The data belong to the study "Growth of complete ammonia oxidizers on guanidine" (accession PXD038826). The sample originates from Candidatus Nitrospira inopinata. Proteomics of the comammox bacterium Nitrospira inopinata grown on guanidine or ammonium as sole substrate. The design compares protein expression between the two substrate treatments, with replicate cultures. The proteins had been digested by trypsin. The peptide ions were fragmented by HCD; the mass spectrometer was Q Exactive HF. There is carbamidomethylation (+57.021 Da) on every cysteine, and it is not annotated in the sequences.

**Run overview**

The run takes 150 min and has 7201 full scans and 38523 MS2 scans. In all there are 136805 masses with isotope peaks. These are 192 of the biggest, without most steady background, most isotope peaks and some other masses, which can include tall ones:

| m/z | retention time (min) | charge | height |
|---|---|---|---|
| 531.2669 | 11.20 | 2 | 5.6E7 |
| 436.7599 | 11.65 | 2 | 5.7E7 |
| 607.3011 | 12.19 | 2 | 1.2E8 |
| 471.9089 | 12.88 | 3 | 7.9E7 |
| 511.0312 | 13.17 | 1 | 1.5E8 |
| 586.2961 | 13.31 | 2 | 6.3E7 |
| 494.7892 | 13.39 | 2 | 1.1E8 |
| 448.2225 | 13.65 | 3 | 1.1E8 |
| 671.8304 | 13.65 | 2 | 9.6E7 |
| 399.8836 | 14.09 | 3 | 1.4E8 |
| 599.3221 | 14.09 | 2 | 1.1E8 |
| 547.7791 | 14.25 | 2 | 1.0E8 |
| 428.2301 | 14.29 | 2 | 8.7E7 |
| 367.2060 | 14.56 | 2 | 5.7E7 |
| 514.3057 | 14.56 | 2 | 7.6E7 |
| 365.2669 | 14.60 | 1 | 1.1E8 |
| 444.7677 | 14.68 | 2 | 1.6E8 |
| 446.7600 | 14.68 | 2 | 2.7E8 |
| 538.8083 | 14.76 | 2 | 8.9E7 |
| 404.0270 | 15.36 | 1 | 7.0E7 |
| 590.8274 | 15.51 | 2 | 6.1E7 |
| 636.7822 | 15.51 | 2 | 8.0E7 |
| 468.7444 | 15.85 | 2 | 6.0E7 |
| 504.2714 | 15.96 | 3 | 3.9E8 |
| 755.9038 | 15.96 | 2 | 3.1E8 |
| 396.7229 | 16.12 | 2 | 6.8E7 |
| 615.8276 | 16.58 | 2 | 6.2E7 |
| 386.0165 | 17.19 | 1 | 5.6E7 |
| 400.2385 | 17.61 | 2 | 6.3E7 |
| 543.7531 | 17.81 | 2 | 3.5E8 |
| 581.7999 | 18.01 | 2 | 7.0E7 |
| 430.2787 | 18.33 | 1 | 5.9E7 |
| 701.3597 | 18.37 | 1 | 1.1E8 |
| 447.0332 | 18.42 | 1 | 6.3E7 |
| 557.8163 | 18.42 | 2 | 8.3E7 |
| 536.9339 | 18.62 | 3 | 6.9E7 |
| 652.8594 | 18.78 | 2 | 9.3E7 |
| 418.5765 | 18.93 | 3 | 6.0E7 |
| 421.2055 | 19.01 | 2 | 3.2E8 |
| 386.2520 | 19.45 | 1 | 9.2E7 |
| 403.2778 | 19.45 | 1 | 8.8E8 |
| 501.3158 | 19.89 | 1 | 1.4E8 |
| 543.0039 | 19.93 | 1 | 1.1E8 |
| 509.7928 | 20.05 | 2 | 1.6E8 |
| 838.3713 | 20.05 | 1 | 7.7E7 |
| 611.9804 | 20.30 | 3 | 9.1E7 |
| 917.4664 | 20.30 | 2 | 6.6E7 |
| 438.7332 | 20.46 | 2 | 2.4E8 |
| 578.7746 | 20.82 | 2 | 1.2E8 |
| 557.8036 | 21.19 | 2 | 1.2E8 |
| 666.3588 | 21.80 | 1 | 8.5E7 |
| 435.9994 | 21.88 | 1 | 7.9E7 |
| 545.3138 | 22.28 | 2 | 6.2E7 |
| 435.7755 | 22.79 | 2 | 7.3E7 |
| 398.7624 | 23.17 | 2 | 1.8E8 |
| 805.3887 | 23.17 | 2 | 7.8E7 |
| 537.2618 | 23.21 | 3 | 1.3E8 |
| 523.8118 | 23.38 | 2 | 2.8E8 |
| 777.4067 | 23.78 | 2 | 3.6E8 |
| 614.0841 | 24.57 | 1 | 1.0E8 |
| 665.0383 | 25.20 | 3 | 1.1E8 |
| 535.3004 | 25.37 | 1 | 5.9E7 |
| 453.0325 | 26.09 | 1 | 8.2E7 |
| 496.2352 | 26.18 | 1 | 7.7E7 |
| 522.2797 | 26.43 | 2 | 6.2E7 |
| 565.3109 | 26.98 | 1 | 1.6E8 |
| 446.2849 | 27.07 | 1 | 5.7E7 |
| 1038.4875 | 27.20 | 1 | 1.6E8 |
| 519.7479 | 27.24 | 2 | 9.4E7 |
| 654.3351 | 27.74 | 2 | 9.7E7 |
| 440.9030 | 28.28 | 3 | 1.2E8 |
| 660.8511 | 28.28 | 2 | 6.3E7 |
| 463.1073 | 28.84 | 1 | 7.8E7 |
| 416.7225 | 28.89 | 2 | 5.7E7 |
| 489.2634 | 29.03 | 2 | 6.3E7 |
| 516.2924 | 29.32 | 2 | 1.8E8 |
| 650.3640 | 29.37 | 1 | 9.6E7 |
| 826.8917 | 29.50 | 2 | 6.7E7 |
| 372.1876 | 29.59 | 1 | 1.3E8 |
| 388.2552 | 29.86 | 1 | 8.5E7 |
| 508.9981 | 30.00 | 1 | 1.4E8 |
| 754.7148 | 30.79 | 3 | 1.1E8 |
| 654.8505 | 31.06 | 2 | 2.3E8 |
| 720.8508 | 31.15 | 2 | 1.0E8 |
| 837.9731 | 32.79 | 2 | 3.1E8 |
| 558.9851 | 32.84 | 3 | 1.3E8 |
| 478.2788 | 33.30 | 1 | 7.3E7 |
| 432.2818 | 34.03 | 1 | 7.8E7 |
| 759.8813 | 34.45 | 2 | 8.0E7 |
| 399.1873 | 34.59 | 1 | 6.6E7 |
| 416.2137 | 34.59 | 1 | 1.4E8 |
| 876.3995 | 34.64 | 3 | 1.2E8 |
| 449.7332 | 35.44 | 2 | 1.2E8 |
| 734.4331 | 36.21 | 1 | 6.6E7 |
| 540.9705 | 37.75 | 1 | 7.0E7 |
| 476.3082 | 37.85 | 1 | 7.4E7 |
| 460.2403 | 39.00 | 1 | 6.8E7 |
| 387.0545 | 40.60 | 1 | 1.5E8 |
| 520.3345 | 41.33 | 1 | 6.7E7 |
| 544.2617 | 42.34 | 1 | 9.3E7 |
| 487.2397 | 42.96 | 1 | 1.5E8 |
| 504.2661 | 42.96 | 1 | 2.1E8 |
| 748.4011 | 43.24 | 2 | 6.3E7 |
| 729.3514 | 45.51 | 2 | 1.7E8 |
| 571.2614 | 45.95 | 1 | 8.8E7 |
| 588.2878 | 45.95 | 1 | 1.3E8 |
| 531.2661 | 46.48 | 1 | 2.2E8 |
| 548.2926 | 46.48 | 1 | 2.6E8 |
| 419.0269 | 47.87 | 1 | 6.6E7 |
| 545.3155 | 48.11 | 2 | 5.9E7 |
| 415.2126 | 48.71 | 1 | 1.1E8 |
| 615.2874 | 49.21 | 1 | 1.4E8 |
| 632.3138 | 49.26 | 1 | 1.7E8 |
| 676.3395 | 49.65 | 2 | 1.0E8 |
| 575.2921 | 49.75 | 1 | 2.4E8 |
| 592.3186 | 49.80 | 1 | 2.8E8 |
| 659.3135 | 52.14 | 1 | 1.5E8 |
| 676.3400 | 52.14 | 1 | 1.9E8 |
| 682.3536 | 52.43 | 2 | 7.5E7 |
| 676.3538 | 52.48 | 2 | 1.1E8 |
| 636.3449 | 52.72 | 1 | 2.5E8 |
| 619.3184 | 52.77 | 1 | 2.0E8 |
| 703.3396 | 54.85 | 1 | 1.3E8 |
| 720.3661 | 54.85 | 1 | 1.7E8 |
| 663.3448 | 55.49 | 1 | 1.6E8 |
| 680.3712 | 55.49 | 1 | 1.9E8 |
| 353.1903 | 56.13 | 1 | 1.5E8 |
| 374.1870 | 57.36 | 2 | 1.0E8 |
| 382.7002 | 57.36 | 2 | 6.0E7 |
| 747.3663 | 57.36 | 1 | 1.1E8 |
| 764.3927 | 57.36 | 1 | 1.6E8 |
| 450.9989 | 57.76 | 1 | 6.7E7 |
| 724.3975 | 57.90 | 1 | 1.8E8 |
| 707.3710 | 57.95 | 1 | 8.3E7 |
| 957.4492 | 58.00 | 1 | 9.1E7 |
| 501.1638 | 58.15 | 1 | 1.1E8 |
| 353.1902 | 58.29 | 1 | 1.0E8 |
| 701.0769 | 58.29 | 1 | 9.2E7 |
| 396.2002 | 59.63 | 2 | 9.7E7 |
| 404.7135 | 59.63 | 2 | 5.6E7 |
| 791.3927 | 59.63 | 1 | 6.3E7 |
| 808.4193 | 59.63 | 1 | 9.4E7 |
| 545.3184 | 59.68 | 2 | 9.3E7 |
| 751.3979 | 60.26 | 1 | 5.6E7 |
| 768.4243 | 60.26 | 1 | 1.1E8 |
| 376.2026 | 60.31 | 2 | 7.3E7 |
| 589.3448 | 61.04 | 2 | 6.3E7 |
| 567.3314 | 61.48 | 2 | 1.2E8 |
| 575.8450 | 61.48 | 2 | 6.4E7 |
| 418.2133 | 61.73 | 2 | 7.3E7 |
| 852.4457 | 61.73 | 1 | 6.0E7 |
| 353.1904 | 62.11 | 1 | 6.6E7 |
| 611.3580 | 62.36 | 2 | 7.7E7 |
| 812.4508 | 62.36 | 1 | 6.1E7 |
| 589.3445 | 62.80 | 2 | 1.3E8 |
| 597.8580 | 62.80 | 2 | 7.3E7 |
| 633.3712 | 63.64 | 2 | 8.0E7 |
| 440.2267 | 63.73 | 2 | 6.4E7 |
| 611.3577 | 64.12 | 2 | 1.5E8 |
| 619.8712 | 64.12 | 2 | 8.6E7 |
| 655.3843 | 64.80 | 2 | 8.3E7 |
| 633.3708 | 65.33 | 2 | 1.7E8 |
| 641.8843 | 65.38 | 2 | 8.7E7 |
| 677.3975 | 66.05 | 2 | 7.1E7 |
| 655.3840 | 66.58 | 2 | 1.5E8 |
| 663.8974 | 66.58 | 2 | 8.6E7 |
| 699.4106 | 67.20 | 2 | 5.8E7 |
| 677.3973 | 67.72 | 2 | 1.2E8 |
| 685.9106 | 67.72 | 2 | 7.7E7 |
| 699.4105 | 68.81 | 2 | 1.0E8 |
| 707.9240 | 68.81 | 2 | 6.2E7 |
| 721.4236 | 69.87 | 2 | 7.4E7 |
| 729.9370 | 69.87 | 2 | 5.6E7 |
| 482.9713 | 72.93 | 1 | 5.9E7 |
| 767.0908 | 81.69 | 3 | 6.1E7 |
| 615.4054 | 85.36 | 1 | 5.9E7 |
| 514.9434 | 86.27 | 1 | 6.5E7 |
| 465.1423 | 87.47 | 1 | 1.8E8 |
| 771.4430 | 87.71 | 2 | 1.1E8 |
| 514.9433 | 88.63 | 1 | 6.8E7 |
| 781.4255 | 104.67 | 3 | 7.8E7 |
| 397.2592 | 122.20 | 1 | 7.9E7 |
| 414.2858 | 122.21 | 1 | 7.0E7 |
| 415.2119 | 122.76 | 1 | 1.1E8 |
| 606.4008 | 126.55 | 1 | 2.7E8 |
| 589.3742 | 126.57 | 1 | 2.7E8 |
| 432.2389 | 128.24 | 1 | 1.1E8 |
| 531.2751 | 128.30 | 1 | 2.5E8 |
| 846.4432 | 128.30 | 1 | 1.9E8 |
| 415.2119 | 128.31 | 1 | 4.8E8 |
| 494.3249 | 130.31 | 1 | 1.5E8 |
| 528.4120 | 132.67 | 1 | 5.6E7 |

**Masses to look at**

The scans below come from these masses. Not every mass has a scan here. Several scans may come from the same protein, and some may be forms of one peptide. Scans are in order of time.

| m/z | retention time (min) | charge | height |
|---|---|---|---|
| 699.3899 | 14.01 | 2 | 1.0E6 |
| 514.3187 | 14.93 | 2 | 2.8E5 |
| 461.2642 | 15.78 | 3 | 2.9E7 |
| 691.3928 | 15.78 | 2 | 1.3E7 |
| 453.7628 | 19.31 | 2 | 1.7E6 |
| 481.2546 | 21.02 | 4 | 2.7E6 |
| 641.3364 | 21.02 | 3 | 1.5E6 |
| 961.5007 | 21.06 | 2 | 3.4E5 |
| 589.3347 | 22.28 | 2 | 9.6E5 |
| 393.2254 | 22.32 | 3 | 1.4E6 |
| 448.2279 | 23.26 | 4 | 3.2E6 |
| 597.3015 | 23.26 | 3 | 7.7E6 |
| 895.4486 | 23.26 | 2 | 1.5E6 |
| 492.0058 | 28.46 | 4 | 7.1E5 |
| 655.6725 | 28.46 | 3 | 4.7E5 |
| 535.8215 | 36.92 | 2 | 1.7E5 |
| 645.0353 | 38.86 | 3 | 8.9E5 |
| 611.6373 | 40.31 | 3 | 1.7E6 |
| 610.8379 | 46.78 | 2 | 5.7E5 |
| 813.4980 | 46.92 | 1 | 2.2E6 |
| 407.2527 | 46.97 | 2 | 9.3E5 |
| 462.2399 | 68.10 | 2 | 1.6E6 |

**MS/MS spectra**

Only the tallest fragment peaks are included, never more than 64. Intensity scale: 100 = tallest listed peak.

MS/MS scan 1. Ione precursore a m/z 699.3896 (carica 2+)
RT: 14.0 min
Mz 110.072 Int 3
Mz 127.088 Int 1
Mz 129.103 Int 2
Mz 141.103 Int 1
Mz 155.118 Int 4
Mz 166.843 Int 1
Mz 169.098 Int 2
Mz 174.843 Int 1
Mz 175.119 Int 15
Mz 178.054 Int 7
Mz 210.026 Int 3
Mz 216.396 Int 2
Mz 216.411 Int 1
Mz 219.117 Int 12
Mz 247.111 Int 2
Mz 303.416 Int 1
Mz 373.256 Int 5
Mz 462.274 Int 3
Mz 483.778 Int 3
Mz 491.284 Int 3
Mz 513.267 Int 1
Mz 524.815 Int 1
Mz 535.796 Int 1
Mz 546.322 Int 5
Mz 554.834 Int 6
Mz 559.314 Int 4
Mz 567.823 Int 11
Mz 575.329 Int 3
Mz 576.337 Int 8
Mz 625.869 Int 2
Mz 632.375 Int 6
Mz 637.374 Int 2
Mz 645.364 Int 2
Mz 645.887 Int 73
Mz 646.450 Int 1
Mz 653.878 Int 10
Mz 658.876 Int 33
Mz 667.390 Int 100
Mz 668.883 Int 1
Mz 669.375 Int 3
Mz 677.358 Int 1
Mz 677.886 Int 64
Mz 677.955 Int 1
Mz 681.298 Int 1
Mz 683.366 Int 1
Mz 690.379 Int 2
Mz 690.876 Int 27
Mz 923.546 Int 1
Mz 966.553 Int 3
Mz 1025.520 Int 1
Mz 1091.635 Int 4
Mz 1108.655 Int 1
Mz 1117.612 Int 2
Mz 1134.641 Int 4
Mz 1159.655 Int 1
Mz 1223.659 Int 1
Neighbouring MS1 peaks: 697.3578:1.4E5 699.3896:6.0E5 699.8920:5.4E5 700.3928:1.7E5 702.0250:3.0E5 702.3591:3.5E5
Ion assignments:
  175.12 y1
  219.12 a2
  247.11 b2
  373.26 y3
  483.78 y8-NH3²⁺
  513.27 b9²⁺
  559.31 y5
  567.82 y10-NH3²⁺
  576.34 y10²⁺
  625.87 y11²⁺
  667.39 p-CH4SO²⁺
  690.38 p-H2O²⁺
  690.88 p-NH3²⁺
  966.55 y8-NH3
  1025.52 b9
  1134.64 y10-NH3
  1159.66 b11-CH4SO
  1223.66 b11
Sequence: M[+15.9949]VPAPK[+43.0058]RGEVVR, about even, 60%
Protein: aldehyde dehydrogenase (NAD(+)) (NITINOP_2690, A0A0S4KWV5, Candidatus Nitrospira), if the peptide is right

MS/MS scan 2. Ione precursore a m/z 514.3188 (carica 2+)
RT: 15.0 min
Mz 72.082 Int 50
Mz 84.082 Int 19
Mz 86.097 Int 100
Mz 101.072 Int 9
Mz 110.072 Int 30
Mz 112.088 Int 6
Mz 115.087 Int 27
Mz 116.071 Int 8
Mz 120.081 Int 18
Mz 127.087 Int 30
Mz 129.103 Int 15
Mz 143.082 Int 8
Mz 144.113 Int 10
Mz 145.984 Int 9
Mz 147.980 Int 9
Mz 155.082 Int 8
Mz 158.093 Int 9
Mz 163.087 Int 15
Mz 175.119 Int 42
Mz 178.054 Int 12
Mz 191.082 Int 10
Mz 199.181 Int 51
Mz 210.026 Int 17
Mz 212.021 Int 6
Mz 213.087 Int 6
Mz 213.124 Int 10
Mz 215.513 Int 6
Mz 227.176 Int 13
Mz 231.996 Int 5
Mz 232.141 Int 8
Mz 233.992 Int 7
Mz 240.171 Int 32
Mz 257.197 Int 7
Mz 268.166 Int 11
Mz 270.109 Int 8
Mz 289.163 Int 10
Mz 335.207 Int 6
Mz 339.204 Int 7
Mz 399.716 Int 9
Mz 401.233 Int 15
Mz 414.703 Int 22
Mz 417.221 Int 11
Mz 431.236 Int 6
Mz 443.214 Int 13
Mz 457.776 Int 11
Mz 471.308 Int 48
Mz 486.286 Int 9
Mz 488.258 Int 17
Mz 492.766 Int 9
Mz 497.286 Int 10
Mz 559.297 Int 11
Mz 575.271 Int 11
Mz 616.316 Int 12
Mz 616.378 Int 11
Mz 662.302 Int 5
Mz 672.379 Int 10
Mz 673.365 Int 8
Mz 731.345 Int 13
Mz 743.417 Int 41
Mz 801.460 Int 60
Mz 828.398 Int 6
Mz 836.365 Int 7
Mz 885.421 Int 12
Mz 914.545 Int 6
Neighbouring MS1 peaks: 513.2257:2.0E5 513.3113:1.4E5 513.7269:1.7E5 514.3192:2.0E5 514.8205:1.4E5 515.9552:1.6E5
Ion assignments:
  84.08 imm. K-NH3
  86.10 imm. L/I
  101.07 imm. Q
  112.09 imm. R-NH3
  129.10 y1-H2O
  199.18 a2
  227.18 b2
  401.23 y7²⁺
  457.78 y8²⁺
  616.38 y5
  801.46 y7
  914.55 y8
Sequence: LIGQALREK, less likely, 25%
Protein: aldehyde dehydrogenase (NAD(+)) (NITINOP_2690, A0A0S4KWV5, Candidatus Nitrospira), if the peptide is right

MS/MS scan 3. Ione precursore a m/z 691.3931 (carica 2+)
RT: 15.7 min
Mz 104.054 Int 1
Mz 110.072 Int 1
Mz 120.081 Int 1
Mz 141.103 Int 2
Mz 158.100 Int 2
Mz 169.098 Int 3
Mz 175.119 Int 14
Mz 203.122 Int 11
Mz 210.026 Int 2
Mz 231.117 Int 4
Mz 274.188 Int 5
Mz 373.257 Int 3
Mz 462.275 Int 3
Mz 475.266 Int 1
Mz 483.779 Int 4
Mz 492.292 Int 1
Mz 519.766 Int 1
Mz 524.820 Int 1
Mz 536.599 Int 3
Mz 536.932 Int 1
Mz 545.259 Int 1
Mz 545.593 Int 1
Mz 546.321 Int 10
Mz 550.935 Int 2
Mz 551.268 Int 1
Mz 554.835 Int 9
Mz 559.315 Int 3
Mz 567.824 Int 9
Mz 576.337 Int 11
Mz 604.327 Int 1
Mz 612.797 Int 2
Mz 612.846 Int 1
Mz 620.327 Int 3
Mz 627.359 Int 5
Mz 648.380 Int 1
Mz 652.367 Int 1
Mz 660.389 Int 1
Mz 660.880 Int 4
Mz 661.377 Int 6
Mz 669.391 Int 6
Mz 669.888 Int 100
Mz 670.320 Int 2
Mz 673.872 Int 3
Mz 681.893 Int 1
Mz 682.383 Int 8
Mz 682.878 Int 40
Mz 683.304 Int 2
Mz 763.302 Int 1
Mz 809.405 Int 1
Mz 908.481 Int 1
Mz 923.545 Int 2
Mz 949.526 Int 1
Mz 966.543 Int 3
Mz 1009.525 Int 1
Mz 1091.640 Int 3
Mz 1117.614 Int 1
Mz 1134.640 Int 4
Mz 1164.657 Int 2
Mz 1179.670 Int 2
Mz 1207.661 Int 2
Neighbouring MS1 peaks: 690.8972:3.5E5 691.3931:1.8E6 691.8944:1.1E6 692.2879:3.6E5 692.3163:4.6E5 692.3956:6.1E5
Ion assignments:
  104.05 imm. M
  175.12 y1
  203.12 a2
  231.12 b2
  274.19 y2
  373.26 y3
  483.78 y8-NH3²⁺
  492.29 y8²⁺
  567.82 y10-NH3²⁺
  576.34 y10²⁺
  682.38 p-H2O²⁺
  682.88 p-NH3²⁺
  966.54 y8-NH3
  1009.53 b9
  1134.64 y10-NH3
  1179.67 a11
  1207.66 b11
Sequence: MVPAPK[+43.0058]RGEVVR, more likely than not, 65%
Protein: aldehyde dehydrogenase (NAD(+)) (NITINOP_2690, A0A0S4KWV5, Candidatus Nitrospira), if the peptide is right

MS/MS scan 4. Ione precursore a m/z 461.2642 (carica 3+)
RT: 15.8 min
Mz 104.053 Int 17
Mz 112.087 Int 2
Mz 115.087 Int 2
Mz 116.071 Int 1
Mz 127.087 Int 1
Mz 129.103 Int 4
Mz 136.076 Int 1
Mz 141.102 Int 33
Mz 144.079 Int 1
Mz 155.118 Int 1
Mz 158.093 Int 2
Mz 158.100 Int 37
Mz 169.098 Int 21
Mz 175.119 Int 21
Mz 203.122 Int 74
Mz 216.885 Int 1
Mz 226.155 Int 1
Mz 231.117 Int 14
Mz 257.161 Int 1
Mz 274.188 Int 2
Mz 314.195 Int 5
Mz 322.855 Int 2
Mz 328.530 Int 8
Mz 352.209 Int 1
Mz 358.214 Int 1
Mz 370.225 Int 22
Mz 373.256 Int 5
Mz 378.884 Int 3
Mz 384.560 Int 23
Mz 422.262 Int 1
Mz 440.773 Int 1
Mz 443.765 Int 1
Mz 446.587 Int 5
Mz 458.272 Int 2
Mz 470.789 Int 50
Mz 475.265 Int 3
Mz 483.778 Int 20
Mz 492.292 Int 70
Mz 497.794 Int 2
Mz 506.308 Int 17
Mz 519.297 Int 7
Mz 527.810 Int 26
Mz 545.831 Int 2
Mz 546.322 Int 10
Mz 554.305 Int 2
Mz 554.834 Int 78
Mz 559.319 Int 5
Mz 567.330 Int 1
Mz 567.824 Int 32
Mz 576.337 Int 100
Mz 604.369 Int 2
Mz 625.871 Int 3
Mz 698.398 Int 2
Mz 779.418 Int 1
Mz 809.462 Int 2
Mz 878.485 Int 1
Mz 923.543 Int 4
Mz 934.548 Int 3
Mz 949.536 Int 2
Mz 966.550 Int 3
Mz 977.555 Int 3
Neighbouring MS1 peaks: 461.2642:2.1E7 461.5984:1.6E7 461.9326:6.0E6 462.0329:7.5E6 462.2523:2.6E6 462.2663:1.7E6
Ion assignments:
  104.05 imm. M
  112.09 imm. R-NH3
  141.10 internal-PA-CO
  158.09 y1-NH3
  169.10 internal-PA
  175.12 y1
  203.12 a2
  231.12 b2
  257.16 y2-NH3
  274.19 y2
  352.21 y9³⁺
  358.21 y6²⁺
  373.26 y3
  384.56 y10³⁺
  443.77 y7²⁺
  483.78 y8-NH3²⁺
  492.29 y8²⁺
  519.30 y9-NH3²⁺
  527.81 y9²⁺
  559.32 y5
  567.33 y10-H2O²⁺
  567.82 y10-NH3²⁺
  576.34 y10²⁺
  625.87 y11²⁺
  698.40 y6-NH3
  966.55 y8-NH3
Sequence: MVPAPK[+43.0058]RGEVVR, highly likely, 90%
Protein: aldehyde dehydrogenase (NAD(+)) (NITINOP_2690, A0A0S4KWV5, Candidatus Nitrospira)

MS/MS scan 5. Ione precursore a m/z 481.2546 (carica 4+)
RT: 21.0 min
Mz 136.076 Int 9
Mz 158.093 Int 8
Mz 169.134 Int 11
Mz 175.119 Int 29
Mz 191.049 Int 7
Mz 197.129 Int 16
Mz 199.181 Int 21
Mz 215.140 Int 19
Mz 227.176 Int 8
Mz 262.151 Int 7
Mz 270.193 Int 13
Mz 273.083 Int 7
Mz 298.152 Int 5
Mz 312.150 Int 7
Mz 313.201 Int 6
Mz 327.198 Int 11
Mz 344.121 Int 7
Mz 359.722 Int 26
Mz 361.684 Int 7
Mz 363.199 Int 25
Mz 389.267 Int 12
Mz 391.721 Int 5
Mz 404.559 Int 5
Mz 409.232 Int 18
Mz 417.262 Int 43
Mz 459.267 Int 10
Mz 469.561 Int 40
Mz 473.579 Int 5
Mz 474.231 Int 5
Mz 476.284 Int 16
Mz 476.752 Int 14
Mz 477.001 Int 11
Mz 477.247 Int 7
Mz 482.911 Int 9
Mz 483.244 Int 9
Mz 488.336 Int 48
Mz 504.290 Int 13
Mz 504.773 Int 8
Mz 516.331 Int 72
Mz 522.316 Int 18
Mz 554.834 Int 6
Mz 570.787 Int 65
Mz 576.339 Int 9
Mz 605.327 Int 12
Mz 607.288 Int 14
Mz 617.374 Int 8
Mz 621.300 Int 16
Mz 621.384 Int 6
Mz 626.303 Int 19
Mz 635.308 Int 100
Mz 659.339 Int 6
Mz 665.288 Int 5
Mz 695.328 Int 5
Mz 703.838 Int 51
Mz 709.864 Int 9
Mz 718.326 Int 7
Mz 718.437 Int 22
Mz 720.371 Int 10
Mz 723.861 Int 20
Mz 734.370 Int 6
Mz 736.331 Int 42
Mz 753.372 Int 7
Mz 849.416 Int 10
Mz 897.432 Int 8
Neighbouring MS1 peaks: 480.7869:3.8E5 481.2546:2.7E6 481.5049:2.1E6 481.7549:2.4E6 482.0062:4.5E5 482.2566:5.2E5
Ion assignments:
  136.08 imm. Y
  158.09 y1-NH3
  175.12 y1
  197.13 internal-LT-H2O
  215.14 internal-LT
  262.15 y2
  270.19 b2
  327.20 b5²⁺
  363.20 y3
  389.27 a3
  391.72 b6²⁺
  417.26 b3
  469.56 y11³⁺
  476.28 y4
  476.75 p-H2O⁴⁺
  477.00 p-NH3⁴⁺
  482.91 b11³⁺
  483.24 b11³⁺+i
  488.34 a4
  504.77 b8-NH3²⁺
  516.33 b4
  570.79 y9²⁺
  605.33 y5
  626.30 y10-H2O²⁺
  635.31 y10²⁺
  659.34 b10²⁺
  695.33 y11-NH3²⁺
  703.84 y11²⁺
  723.86 b11²⁺
  734.37 y6
  753.37 y12²⁺
  897.43 y7
Sequence: RLFVHESRYEELTSR, almost certain, 99%
Protein: aldehyde dehydrogenase (NAD(+)) (NITINOP_2690, A0A0S4KWV5, Candidatus Nitrospira)

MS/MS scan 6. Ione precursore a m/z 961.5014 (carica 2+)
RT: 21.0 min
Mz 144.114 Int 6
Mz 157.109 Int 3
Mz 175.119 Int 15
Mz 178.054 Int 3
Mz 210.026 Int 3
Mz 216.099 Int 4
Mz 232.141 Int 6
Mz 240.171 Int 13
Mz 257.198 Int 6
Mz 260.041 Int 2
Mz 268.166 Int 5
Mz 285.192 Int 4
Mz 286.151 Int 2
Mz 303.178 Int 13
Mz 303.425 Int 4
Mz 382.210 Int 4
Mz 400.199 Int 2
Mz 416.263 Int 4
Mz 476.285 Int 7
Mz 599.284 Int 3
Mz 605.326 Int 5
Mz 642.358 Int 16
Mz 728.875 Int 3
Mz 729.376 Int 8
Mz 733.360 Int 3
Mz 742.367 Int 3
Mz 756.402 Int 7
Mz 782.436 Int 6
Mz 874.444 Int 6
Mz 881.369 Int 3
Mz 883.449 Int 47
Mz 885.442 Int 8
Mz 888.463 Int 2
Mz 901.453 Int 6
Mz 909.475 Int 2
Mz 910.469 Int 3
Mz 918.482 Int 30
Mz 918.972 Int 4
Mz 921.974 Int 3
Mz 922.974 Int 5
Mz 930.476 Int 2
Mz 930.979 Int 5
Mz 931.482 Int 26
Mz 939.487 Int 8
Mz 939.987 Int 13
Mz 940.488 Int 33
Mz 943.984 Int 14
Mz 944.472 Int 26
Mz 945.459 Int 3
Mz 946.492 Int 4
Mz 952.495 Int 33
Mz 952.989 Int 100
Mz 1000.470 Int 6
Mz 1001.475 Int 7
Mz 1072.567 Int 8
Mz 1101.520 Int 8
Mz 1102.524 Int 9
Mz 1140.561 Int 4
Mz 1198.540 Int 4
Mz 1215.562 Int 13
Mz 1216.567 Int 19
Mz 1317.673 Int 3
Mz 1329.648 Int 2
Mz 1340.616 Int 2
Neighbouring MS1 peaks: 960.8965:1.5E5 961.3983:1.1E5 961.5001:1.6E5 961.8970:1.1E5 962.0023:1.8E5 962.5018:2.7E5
Same neutral mass as scan 5, in a different charge state and at about the same time. Recurring here: that scan's y1, y4 and y5.
Ion assignments:
  157.11 y1-H2O
  175.12 y1
  476.29 y4
  605.33 y5
  782.44 b6
  874.44 b14²⁺
  883.45 y14²⁺
  952.50 p-H2O²⁺
  952.99 p-NH3²⁺
  1140.56 y9
  1317.67 b10
Sequence: RLFVHESRYEELTSR, highly likely, 90%
Protein: aldehyde dehydrogenase (NAD(+)) (NITINOP_2690, A0A0S4KWV5, Candidatus Nitrospira)

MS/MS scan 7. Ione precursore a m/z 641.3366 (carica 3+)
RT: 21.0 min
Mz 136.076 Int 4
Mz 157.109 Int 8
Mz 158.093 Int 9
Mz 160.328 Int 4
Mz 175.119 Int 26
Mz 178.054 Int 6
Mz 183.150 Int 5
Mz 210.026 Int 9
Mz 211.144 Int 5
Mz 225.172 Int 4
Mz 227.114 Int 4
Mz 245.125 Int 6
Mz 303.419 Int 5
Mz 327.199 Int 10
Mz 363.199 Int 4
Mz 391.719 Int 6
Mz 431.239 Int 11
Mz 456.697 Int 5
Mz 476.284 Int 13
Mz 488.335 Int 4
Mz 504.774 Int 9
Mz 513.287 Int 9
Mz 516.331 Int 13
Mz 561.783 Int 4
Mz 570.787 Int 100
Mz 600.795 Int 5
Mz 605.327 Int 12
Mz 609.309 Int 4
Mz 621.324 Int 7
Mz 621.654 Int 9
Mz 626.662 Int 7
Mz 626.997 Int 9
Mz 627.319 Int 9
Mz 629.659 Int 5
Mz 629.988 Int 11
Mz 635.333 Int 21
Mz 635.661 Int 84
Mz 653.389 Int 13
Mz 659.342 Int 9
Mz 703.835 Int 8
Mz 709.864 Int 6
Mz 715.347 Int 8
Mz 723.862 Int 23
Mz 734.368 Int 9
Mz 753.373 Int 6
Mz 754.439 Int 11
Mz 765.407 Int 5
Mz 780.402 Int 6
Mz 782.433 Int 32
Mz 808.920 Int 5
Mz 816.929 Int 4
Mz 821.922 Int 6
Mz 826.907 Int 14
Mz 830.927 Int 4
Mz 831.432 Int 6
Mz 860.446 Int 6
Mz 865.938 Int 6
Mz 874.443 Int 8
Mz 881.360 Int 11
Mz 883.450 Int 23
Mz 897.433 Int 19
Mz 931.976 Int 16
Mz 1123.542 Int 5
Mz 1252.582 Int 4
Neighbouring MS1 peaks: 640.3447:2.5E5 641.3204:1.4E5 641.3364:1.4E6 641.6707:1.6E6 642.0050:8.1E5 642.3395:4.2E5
Same neutral mass as scan 6, in a different charge state and at about the same time. Shared peaks include scan 6's b6, b14²⁺, y1, y4, y5 and y14²⁺.
Ion assignments:
  136.08 imm. Y
  157.11 y1-H2O
  158.09 y1-NH3
  175.12 y1
  245.13 y2-NH3
  327.20 b5²⁺
  363.20 y3
  391.72 b6²⁺
  476.28 y4
  488.34 a4
  504.77 b8-NH3²⁺
  513.29 b8²⁺
  516.33 b4
  561.78 y9-H2O²⁺
  570.79 y9²⁺
  605.33 y5
  635.33 p-H2O³⁺
  635.66 p-NH3³⁺
  653.39 b5
  659.34 b10²⁺
  703.84 y11²⁺
  715.35 b11-NH3²⁺
  723.86 b11²⁺
  734.37 y6
  753.37 y12²⁺
  754.44 a6
  765.41 b6-NH3
  780.40 b12²⁺
  782.43 b6
  821.92 b13-H2O²⁺
  826.91 y13²⁺
  830.93 b13²⁺
  831.43 b13²⁺+i
  865.94 b14-NH3²⁺
  874.44 b14²⁺
  883.45 y14²⁺
  897.43 y7
  1123.54 y9-NH3
  1252.58 y10-NH3
Sequence: RLFVHESRYEELTSR, almost certain, 99%
Protein: aldehyde dehydrogenase (NAD(+)) (NITINOP_2690, A0A0S4KWV5, Candidatus Nitrospira)

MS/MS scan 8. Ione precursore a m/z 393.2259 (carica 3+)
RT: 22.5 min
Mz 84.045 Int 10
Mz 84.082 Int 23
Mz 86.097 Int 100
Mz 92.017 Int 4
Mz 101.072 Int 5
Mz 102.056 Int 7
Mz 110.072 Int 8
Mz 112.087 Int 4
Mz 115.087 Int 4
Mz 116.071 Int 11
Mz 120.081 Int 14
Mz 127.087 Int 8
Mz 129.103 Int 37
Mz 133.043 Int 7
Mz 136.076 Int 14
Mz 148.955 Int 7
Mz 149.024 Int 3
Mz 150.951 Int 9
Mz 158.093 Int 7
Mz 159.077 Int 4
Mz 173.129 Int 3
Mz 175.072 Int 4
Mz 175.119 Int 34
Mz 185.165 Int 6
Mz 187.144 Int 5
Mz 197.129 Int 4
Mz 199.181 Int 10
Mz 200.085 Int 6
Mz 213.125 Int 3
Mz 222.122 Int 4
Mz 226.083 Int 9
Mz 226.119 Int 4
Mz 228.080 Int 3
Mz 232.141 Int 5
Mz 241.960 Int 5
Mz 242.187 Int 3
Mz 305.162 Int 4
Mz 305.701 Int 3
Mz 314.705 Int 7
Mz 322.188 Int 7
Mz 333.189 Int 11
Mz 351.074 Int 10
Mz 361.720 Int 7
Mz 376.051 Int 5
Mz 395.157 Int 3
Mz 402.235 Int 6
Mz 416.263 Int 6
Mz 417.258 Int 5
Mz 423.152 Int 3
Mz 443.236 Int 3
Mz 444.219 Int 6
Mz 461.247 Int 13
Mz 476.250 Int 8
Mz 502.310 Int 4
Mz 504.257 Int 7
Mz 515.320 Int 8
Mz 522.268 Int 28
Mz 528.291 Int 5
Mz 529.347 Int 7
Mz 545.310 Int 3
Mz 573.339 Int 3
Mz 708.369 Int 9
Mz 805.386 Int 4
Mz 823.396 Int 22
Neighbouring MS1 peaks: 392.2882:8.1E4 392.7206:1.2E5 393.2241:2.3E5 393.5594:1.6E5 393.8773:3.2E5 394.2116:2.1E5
Ion assignments:
  84.05 imm. E-H2O
  84.08 imm. K-NH3
  86.10 imm. L/I
  102.06 imm. E
  112.09 imm. R-NH3
  120.08 imm. F
  158.09 y1-NH3
  175.12 y1
  199.18 a2
  242.19 internal-LK
  305.16 y2-NH3
  322.19 y2
  476.25 y8²⁺
  504.26 y4-H2O
  522.27 y4
  708.37 y6
  805.39 y7-H2O
  823.40 y7
Sequence: ILKDSVEAFR, almost certain, 99%
Protein: aldehyde dehydrogenase (NAD(+)) (NITINOP_2690, A0A0S4KWV5, Candidatus Nitrospira)

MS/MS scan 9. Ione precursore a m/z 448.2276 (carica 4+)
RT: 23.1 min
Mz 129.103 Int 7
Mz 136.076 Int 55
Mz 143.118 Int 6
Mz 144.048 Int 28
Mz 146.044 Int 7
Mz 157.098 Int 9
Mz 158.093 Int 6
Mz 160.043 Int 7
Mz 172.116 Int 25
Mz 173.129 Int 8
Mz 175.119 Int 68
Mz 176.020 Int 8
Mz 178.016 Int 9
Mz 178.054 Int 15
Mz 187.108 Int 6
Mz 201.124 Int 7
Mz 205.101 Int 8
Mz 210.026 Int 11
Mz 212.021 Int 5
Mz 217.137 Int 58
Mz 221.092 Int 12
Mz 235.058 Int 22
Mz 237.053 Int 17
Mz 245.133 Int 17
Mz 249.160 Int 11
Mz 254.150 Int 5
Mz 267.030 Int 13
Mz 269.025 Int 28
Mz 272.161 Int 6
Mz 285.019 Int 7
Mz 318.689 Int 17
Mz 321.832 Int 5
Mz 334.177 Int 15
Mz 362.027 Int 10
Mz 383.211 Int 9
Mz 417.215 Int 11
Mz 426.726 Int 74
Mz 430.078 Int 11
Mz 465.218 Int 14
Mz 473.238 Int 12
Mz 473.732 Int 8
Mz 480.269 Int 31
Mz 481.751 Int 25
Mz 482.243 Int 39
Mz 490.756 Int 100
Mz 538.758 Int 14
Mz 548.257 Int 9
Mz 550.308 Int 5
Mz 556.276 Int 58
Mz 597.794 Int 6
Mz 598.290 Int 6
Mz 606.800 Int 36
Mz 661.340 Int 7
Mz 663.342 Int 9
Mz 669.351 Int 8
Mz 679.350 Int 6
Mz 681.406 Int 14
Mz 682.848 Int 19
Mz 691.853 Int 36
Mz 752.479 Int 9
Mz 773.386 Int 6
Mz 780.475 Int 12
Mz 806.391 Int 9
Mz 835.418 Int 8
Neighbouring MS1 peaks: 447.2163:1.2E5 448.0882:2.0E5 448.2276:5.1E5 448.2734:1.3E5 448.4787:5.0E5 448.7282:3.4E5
Ion assignments:
  136.08 imm. Y
  158.09 y1-NH3
  175.12 y1
  217.14 a2
  221.09 internal-YG
  245.13 b2
  254.15 internal-GLT-H2O
  272.16 internal-GLT
  318.69 y5²⁺
  334.18 internal-LYG
  426.73 y7²⁺
  465.22 b4
  480.27 y4
  481.75 y8-H2O²⁺
  482.24 y8-NH3²⁺
  490.76 y8²⁺
  556.28 y9²⁺
  597.79 y10-H2O²⁺
  598.29 y10-NH3²⁺
  606.80 y10²⁺
  661.34 b6-H2O
  663.34 y11²⁺
  679.35 b6
  682.85 y12-H2O²⁺
  691.85 y12²⁺
  773.39 y13²⁺
  835.42 y7-NH3
Sequence: MLYGLTMQSERPAHR, almost certain, 99%
Protein: aldehyde dehydrogenase (NAD(+)) (NITINOP_2690, A0A0S4KWV5, Candidatus Nitrospira)

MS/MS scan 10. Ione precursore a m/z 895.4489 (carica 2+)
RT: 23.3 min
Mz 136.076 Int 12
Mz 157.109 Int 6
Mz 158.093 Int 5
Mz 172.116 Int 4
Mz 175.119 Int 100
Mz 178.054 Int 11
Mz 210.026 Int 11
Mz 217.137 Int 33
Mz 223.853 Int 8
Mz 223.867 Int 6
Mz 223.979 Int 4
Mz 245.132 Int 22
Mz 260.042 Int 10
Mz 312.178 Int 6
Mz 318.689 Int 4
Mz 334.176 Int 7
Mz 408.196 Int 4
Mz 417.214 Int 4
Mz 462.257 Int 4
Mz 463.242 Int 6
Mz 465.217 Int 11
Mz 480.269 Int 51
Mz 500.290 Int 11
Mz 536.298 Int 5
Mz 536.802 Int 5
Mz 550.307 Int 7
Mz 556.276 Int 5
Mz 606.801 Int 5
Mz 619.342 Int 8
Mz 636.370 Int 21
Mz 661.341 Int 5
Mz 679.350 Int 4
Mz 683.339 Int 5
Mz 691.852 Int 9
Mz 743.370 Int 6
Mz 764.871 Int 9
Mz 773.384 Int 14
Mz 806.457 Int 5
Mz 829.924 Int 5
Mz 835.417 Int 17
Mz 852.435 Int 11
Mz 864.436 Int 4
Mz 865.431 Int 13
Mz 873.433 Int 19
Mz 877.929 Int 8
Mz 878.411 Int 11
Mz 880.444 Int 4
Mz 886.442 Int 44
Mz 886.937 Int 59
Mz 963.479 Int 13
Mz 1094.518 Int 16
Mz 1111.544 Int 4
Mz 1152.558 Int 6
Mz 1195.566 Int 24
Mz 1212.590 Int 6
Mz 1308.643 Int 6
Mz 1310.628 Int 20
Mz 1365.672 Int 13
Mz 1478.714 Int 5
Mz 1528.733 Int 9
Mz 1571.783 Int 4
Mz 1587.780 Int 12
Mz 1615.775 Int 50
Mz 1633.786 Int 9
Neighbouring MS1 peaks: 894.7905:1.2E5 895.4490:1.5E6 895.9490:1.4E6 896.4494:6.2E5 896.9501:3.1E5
The same neutral mass as scan 9, at another charge and at about the same time. Recurring here: that scan's b4, b6, y1, y4, y9²⁺, y10²⁺, y12²⁺ and y13²⁺.
Ion assignments:
  136.08 imm. Y
  157.11 y1-H2O
  158.09 y1-NH3
  175.12 y1
  217.14 a2
  245.13 b2
  312.18 y2
  334.18 internal-LYG
  408.20 b3
  462.26 y4-H2O
  463.24 y4-NH3
  465.22 b4
  480.27 y4
  556.28 y9²⁺
  606.80 y10²⁺
  619.34 y5-NH3
  636.37 y5
  661.34 b6-H2O
  679.35 b6
  683.34 y12-NH3²⁺
  691.85 y12²⁺
  764.87 y13-NH3²⁺
  773.38 y13²⁺
  829.92 y14²⁺
  835.42 y7-NH3
  886.44 p-H2O²⁺
  886.94 p-NH3²⁺
  963.48 y8-NH3
  1094.52 y9-NH3
  1111.54 y9
  1195.57 y10-NH3
  1212.59 y10
  1308.64 y11-NH3
  1310.63 b11
  1365.67 y12-NH3
  1478.71 b13
  1528.73 y13-NH3
  1587.78 a14
  1615.78 b14
Sequence: MLYGLTMQSERPAHR, almost certain, 99%
Protein: aldehyde dehydrogenase (NAD(+)) (NITINOP_2690, A0A0S4KWV5, Candidatus Nitrospira)

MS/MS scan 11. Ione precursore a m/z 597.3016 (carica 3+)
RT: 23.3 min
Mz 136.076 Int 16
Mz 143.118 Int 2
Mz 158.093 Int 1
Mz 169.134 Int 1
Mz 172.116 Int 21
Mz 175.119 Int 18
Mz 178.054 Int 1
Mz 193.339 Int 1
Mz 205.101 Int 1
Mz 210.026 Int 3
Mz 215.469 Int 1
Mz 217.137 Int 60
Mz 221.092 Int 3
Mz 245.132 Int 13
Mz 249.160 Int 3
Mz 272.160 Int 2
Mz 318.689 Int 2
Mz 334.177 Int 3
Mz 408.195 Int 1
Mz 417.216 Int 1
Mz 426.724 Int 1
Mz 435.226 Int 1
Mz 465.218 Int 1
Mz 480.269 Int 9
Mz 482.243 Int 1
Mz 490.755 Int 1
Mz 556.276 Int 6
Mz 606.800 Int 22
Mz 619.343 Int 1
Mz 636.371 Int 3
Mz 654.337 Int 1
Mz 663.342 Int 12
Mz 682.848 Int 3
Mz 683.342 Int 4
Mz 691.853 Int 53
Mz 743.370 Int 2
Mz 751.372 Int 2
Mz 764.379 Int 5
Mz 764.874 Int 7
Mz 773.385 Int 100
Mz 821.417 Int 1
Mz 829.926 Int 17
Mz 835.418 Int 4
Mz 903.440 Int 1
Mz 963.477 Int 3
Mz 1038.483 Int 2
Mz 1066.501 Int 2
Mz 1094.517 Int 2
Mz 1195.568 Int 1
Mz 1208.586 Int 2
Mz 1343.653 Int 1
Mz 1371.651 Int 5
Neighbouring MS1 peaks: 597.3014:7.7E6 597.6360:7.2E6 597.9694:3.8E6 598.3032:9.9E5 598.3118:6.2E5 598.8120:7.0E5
Same neutral mass as scan 10, in a different charge state and at about the same time. Recurring here: scan 10's y1, y4, y5, y9²⁺, y10²⁺, y12²⁺, y13²⁺ and y14²⁺.
Ion assignments:
  136.08 imm. Y
  158.09 y1-NH3
  175.12 y1
  217.14 a2
  221.09 internal-YG
  245.13 b2
  272.16 internal-GLT
  318.69 y5²⁺
  334.18 internal-LYG
  408.20 b3
  426.72 y7²⁺
  435.23 internal-YGLT
  465.22 b4
  480.27 y4
  482.24 y8-NH3²⁺
  490.76 y8²⁺
  556.28 y9²⁺
  606.80 y10²⁺
  619.34 y5-NH3
  636.37 y5
  654.34 y11-H2O²⁺
  663.34 y11²⁺
  682.85 y12-H2O²⁺
  683.34 y12-NH3²⁺
  691.85 y12²⁺
  764.38 y13-H2O²⁺
  764.87 y13-NH3²⁺
  773.39 y13²⁺
  821.42 y14-NH3²⁺
  829.93 y14²⁺
  835.42 y7-NH3
  963.48 y8-NH3
  1094.52 y9-NH3
  1195.57 y10-NH3
Sequence: MLYGLTMQSERPAHR, almost certain, 99%
Protein: aldehyde dehydrogenase (NAD(+)) (NITINOP_2690, A0A0S4KWV5, Candidatus Nitrospira)

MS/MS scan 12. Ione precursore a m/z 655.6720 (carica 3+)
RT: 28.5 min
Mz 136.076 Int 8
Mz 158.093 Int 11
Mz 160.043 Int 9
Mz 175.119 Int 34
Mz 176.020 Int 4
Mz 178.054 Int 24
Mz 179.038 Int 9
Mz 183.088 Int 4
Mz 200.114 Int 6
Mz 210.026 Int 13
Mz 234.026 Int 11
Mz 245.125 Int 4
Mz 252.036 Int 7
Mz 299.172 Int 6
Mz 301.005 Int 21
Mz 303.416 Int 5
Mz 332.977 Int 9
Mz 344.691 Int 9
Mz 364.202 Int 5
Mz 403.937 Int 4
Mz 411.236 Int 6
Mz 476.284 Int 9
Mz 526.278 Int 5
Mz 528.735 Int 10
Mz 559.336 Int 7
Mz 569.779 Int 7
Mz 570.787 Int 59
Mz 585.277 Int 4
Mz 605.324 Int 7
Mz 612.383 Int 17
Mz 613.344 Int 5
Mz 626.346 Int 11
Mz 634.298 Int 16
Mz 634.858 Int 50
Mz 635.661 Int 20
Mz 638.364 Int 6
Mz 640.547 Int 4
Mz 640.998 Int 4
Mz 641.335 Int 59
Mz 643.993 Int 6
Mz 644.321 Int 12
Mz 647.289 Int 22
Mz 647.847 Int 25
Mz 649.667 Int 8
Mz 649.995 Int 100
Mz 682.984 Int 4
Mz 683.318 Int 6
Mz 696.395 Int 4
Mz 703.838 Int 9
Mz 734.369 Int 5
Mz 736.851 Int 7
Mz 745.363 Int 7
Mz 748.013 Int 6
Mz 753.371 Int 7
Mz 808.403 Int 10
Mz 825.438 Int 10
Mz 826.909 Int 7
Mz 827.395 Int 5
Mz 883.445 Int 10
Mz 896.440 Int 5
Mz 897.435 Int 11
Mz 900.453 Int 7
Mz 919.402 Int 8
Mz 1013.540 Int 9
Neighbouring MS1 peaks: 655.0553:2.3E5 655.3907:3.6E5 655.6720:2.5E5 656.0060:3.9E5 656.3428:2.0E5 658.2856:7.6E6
Compared with scan 5, this peptide measures about 43.00 Da heavier. The peaks in common include that scan's y1, y4, y5, y6, y7, y9²⁺, y11²⁺ and y12²⁺. Moved by the same mass, divided by the ion's charge: scan 5's b4 to 559.34, b11²⁺ to 745.36.
Ion assignments:
  136.08 imm. Y
  158.09 y1-NH3
  175.12 y1
  200.11 b1
  245.13 y2-NH3
  476.28 y4
  526.28 b8-NH3²⁺
  559.34 b4
  570.79 y9²⁺
  605.32 y5
  649.67 p-H2O³⁺
  650.00 p-NH3³⁺
  696.40 b5
  703.84 y11²⁺
  734.37 y6
  736.85 b11-NH3²⁺
  745.36 b11²⁺
  753.37 y12²⁺
  825.44 b6
  826.91 y13²⁺
  883.45 y14²⁺
  897.44 y7
Sequence: [+43.0058]-RLFVHESRYEELTSR, highly likely, 85%
Protein: aldehyde dehydrogenase (NAD(+)) (NITINOP_2690, A0A0S4KWV5, Candidatus Nitrospira)

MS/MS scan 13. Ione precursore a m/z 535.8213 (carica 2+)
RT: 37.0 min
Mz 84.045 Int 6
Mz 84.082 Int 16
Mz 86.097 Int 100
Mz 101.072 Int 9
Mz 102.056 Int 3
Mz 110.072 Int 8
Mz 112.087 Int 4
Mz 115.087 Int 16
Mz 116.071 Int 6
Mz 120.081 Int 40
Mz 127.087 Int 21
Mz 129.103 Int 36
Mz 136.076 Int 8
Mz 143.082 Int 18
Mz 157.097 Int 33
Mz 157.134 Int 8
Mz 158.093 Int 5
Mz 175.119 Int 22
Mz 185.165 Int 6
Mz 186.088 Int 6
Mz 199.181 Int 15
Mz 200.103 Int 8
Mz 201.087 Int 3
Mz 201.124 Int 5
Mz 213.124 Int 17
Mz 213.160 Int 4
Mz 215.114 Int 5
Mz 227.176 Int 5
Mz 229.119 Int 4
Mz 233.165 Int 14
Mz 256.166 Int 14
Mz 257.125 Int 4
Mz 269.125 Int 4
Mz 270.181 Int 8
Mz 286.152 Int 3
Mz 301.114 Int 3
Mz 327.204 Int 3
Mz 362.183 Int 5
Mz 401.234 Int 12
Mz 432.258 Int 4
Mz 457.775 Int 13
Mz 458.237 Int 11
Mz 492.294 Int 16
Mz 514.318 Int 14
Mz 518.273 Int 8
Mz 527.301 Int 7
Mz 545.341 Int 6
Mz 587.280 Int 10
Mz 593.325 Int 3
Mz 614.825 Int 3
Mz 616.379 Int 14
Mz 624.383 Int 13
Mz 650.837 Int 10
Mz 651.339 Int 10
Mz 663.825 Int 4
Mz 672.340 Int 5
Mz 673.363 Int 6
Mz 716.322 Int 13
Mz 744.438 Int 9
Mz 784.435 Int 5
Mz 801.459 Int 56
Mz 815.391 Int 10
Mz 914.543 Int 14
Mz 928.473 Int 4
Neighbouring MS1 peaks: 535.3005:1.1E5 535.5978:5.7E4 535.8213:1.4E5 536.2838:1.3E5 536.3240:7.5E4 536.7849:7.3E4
Ion assignments:
  84.05 imm. E-H2O
  84.08 imm. K-NH3
  86.10 imm. L/I
  101.07 imm. Q
  102.06 imm. E
  112.09 imm. R-NH3
  129.10 a1
  157.10 b1
  158.09 internal-GQ-CO
  186.09 internal-GQ
  200.10 internal-QA
  257.13 internal-GQA
  270.18 b2
  286.15 internal-RE
  327.20 b3
  401.23 y7²⁺
  432.26 y3
  457.78 y8²⁺
  545.34 y4
  616.38 y5
  744.44 y6
  784.44 y7-NH3
  801.46 y7
  914.54 y8
Sequence: [+43.0058]-LIGQALREK, more likely than not, 80%
Protein: aldehyde dehydrogenase (NAD(+)) (NITINOP_2690, A0A0S4KWV5, Candidatus Nitrospira), if the peptide is right

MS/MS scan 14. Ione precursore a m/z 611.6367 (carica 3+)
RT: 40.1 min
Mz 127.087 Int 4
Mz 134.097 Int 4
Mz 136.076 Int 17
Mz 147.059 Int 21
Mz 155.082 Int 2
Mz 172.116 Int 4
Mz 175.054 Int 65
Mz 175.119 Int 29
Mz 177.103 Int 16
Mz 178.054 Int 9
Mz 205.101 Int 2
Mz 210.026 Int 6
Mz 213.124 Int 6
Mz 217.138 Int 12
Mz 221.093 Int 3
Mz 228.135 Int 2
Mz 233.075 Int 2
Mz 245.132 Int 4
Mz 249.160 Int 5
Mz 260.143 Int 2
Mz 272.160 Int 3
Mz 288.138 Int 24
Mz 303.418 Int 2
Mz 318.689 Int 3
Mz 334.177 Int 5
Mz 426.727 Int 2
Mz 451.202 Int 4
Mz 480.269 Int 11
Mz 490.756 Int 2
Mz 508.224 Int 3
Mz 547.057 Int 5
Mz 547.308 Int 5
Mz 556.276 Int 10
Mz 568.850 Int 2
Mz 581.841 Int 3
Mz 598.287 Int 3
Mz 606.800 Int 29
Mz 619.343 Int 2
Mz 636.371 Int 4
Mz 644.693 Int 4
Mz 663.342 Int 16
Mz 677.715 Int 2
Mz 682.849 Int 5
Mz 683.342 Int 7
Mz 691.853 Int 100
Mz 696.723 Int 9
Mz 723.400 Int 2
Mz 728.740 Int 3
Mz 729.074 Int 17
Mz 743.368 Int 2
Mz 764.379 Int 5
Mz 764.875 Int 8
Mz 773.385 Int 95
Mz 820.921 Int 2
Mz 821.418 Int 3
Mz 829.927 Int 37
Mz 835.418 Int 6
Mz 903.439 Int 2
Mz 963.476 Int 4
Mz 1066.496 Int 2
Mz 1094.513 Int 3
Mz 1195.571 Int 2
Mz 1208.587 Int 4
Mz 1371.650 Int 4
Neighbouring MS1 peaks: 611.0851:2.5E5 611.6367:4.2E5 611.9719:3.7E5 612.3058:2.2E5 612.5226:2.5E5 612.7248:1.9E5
Compared with scan 10, the neutral mass is about 43.01 Da heavier. The peaks in common include scan 10's y1, y4, y5, y9²⁺, y10²⁺, y12²⁺, y13²⁺ and y14²⁺. Shifted by that mass: that scan's b2 to 288.14, b3 to 451.20, b4 to 508.22.
Ion assignments:
  136.08 imm. Y
  147.06 a1
  175.05 b1
  175.12 y1
  221.09 internal-YG
  260.14 a2
  272.16 internal-GLT
  288.14 b2
  318.69 y5²⁺
  334.18 internal-LYG
  426.73 y7²⁺
  451.20 b3
  480.27 y4
  490.76 y8²⁺
  508.22 b4
  556.28 y9²⁺
  598.29 y10-NH3²⁺
  606.80 y10²⁺
  619.34 y5-NH3
  636.37 y5
  663.34 y11²⁺
  682.85 y12-H2O²⁺
  683.34 y12-NH3²⁺
  691.85 y12²⁺
  764.38 y13-H2O²⁺
  764.88 y13-NH3²⁺
  773.39 y13²⁺
  820.92 y14-H2O²⁺
  821.42 y14-NH3²⁺
  829.93 y14²⁺
  835.42 y7-NH3
  963.48 y8-NH3
  1094.51 y9-NH3
  1195.57 y10-NH3
Sequence: [+43.0058]-MLYGLTMQSERPAHR, highly likely, 90%
Protein: aldehyde dehydrogenase (NAD(+)) (NITINOP_2690, A0A0S4KWV5, Candidatus Nitrospira)

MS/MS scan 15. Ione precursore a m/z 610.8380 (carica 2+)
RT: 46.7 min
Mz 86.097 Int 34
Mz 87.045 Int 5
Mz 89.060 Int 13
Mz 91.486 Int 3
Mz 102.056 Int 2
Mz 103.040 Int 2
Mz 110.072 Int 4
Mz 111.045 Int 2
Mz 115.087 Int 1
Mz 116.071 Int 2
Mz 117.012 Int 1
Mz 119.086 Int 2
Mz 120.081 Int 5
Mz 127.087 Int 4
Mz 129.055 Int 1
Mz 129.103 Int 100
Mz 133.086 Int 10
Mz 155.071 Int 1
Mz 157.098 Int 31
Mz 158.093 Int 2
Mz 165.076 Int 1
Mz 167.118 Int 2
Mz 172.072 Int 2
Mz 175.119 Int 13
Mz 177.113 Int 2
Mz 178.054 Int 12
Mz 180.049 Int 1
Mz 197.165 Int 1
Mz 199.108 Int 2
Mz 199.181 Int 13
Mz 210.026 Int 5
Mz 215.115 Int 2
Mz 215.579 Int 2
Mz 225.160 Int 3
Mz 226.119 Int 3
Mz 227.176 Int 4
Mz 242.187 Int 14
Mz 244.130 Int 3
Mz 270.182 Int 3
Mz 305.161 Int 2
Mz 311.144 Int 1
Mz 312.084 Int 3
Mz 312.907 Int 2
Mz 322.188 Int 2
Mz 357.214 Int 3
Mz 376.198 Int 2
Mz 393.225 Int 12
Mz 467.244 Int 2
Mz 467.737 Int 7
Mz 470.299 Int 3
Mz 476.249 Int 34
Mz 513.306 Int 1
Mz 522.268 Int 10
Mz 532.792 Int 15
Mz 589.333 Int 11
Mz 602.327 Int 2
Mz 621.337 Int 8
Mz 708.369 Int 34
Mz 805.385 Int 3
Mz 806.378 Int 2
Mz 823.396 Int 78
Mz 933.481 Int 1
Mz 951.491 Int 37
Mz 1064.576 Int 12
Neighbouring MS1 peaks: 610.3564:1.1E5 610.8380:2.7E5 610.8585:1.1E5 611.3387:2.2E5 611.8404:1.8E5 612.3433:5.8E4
Against scan 8, this peptide measures about 43.01 Da heavier. Recurring here: that scan's y1, y2, y4, y6, y7 and y8²⁺.
Ion assignments:
  86.10 imm. L/I
  102.06 imm. E
  120.08 imm. F
  129.10 a1
  157.10 b1
  158.09 y1-NH3
  175.12 y1
  242.19 a2
  244.13 internal-KD
  270.18 b2
  305.16 y2-NH3
  322.19 y2
  357.21 internal-LKD
  376.20 y3-NH3
  393.23 y3
  467.24 y8-H2O²⁺
  467.74 y8-NH3²⁺
  476.25 y8²⁺
  513.31 b4
  522.27 y4
  532.79 y9²⁺
  602.33 p-NH3²⁺
  621.34 y5
  708.37 y6
  805.39 y7-H2O
  823.40 y7
  933.48 y8-H2O
  951.49 y8
  1064.58 y9
Sequence: [+43.0058]-ILKDSVEAFR, highly likely, 85%
Protein: aldehyde dehydrogenase (NAD(+)) (NITINOP_2690, A0A0S4KWV5, Candidatus Nitrospira)

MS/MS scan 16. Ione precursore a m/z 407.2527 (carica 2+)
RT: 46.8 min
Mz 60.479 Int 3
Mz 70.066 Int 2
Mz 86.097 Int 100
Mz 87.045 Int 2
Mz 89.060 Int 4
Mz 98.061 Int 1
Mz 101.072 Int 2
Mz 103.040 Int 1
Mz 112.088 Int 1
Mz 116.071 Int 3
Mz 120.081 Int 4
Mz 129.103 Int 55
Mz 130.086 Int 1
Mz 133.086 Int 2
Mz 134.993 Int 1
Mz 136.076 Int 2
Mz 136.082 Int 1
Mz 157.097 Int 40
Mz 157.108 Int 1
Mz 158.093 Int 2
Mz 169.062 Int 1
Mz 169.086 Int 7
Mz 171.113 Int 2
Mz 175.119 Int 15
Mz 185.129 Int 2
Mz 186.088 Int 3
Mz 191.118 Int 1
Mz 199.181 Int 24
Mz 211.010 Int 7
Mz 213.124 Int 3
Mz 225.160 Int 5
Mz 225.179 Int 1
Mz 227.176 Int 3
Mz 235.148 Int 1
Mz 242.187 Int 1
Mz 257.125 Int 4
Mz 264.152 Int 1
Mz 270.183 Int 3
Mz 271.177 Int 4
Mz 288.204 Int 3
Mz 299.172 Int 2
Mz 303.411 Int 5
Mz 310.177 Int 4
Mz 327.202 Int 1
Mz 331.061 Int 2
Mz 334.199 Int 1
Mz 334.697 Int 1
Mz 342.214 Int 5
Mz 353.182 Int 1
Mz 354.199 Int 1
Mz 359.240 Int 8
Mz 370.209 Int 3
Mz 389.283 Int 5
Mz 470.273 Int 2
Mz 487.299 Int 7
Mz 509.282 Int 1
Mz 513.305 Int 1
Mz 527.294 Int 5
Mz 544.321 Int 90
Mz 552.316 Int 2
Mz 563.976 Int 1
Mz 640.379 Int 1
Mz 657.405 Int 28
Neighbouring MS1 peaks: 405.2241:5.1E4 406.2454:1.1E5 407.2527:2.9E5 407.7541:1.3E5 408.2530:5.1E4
Ion assignments:
  86.10 imm. L/I
  101.07 imm. Q
  112.09 imm. R-NH3
  129.10 a1
  157.10 b1
  157.11 y1-H2O
  158.09 y1-NH3
  171.11 internal-IG
  175.12 y1
  185.13 internal-AL
  186.09 internal-GQ
  242.19 a2
  257.13 internal-GQA
  264.15 y5-NH3²⁺
  270.18 b2
  271.18 y2-NH3
  288.20 y2
  299.17 internal-IGQ
  327.20 b3
  342.21 y3-NH3
  359.24 y3
  370.21 internal-IGQA
  470.27 y4-NH3
  487.30 y4
  527.29 y5-NH3
  544.32 y5
  640.38 y6-NH3
  657.41 y6
Sequence: [+43.0058]-LIGQALR, highly likely, 90%
Protein: aldehyde dehydrogenase (NAD(+)) (NITINOP_2690, A0A0S4KWV5, Candidatus Nitrospira)

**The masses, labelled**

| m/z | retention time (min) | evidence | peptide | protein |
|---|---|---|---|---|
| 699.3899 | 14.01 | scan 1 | M[+15.9949]VPAPK[+43.0058]RGEVVR (uncertain) | aldehyde dehydrogenase (NAD(+)) (A0A0S4KWV5), if the peptide is right |
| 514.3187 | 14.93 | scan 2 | LIGQALREK (only a guess) | aldehyde dehydrogenase (NAD(+)) (A0A0S4KWV5), if the peptide is right |
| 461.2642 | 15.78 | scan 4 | MVPAPK[+43.0058]RGEVVR | aldehyde dehydrogenase (NAD(+)) (A0A0S4KWV5) |
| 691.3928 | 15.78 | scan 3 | MVPAPK[+43.0058]RGEVVR (uncertain) | aldehyde dehydrogenase (NAD(+)) (A0A0S4KWV5), if the peptide is right |
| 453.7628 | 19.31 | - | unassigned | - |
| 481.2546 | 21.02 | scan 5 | RLFVHESRYEELTSR | aldehyde dehydrogenase (NAD(+)) (A0A0S4KWV5) |
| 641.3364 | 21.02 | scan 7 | RLFVHESRYEELTSR | aldehyde dehydrogenase (NAD(+)) (A0A0S4KWV5) |
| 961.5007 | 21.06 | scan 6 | RLFVHESRYEELTSR | aldehyde dehydrogenase (NAD(+)) (A0A0S4KWV5) |
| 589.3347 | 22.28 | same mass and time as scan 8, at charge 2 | ILKDSVEAFR | aldehyde dehydrogenase (NAD(+)) (A0A0S4KWV5) |
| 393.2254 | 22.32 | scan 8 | ILKDSVEAFR | aldehyde dehydrogenase (NAD(+)) (A0A0S4KWV5) |
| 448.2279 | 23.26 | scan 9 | MLYGLTMQSERPAHR | aldehyde dehydrogenase (NAD(+)) (A0A0S4KWV5) |
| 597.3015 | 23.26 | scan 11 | MLYGLTMQSERPAHR | aldehyde dehydrogenase (NAD(+)) (A0A0S4KWV5) |
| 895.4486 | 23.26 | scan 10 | MLYGLTMQSERPAHR | aldehyde dehydrogenase (NAD(+)) (A0A0S4KWV5) |
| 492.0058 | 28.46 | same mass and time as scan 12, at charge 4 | [+43.0058]-RLFVHESRYEELTSR | aldehyde dehydrogenase (NAD(+)) (A0A0S4KWV5) |
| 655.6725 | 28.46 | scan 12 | [+43.0058]-RLFVHESRYEELTSR | aldehyde dehydrogenase (NAD(+)) (A0A0S4KWV5) |
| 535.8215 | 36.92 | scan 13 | [+43.0058]-LIGQALREK (uncertain) | aldehyde dehydrogenase (NAD(+)) (A0A0S4KWV5), if the peptide is right |
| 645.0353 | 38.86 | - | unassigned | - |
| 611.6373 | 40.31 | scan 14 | [+43.0058]-MLYGLTMQSERPAHR | aldehyde dehydrogenase (NAD(+)) (A0A0S4KWV5) |
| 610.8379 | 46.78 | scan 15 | [+43.0058]-ILKDSVEAFR | aldehyde dehydrogenase (NAD(+)) (A0A0S4KWV5) |
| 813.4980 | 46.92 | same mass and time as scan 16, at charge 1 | [+43.0058]-LIGQALR | aldehyde dehydrogenase (NAD(+)) (A0A0S4KWV5) |
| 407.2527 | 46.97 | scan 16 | [+43.0058]-LIGQALR | aldehyde dehydrogenase (NAD(+)) (A0A0S4KWV5) |
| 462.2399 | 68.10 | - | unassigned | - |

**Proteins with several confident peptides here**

- Scans 4, 5, 6, 7, 8, 9, 10, 11, 12, 14, 15 and 16: 5 peptides of aldehyde dehydrogenase (NAD(+)) (NITINOP_2690, A0A0S4KWV5, Candidatus Nitrospira). These scans cover residues 61-70, 74-92, 133-147 and 305-319 of its 509 residues. Scans 1, 2, 3 and 13 may belong here too.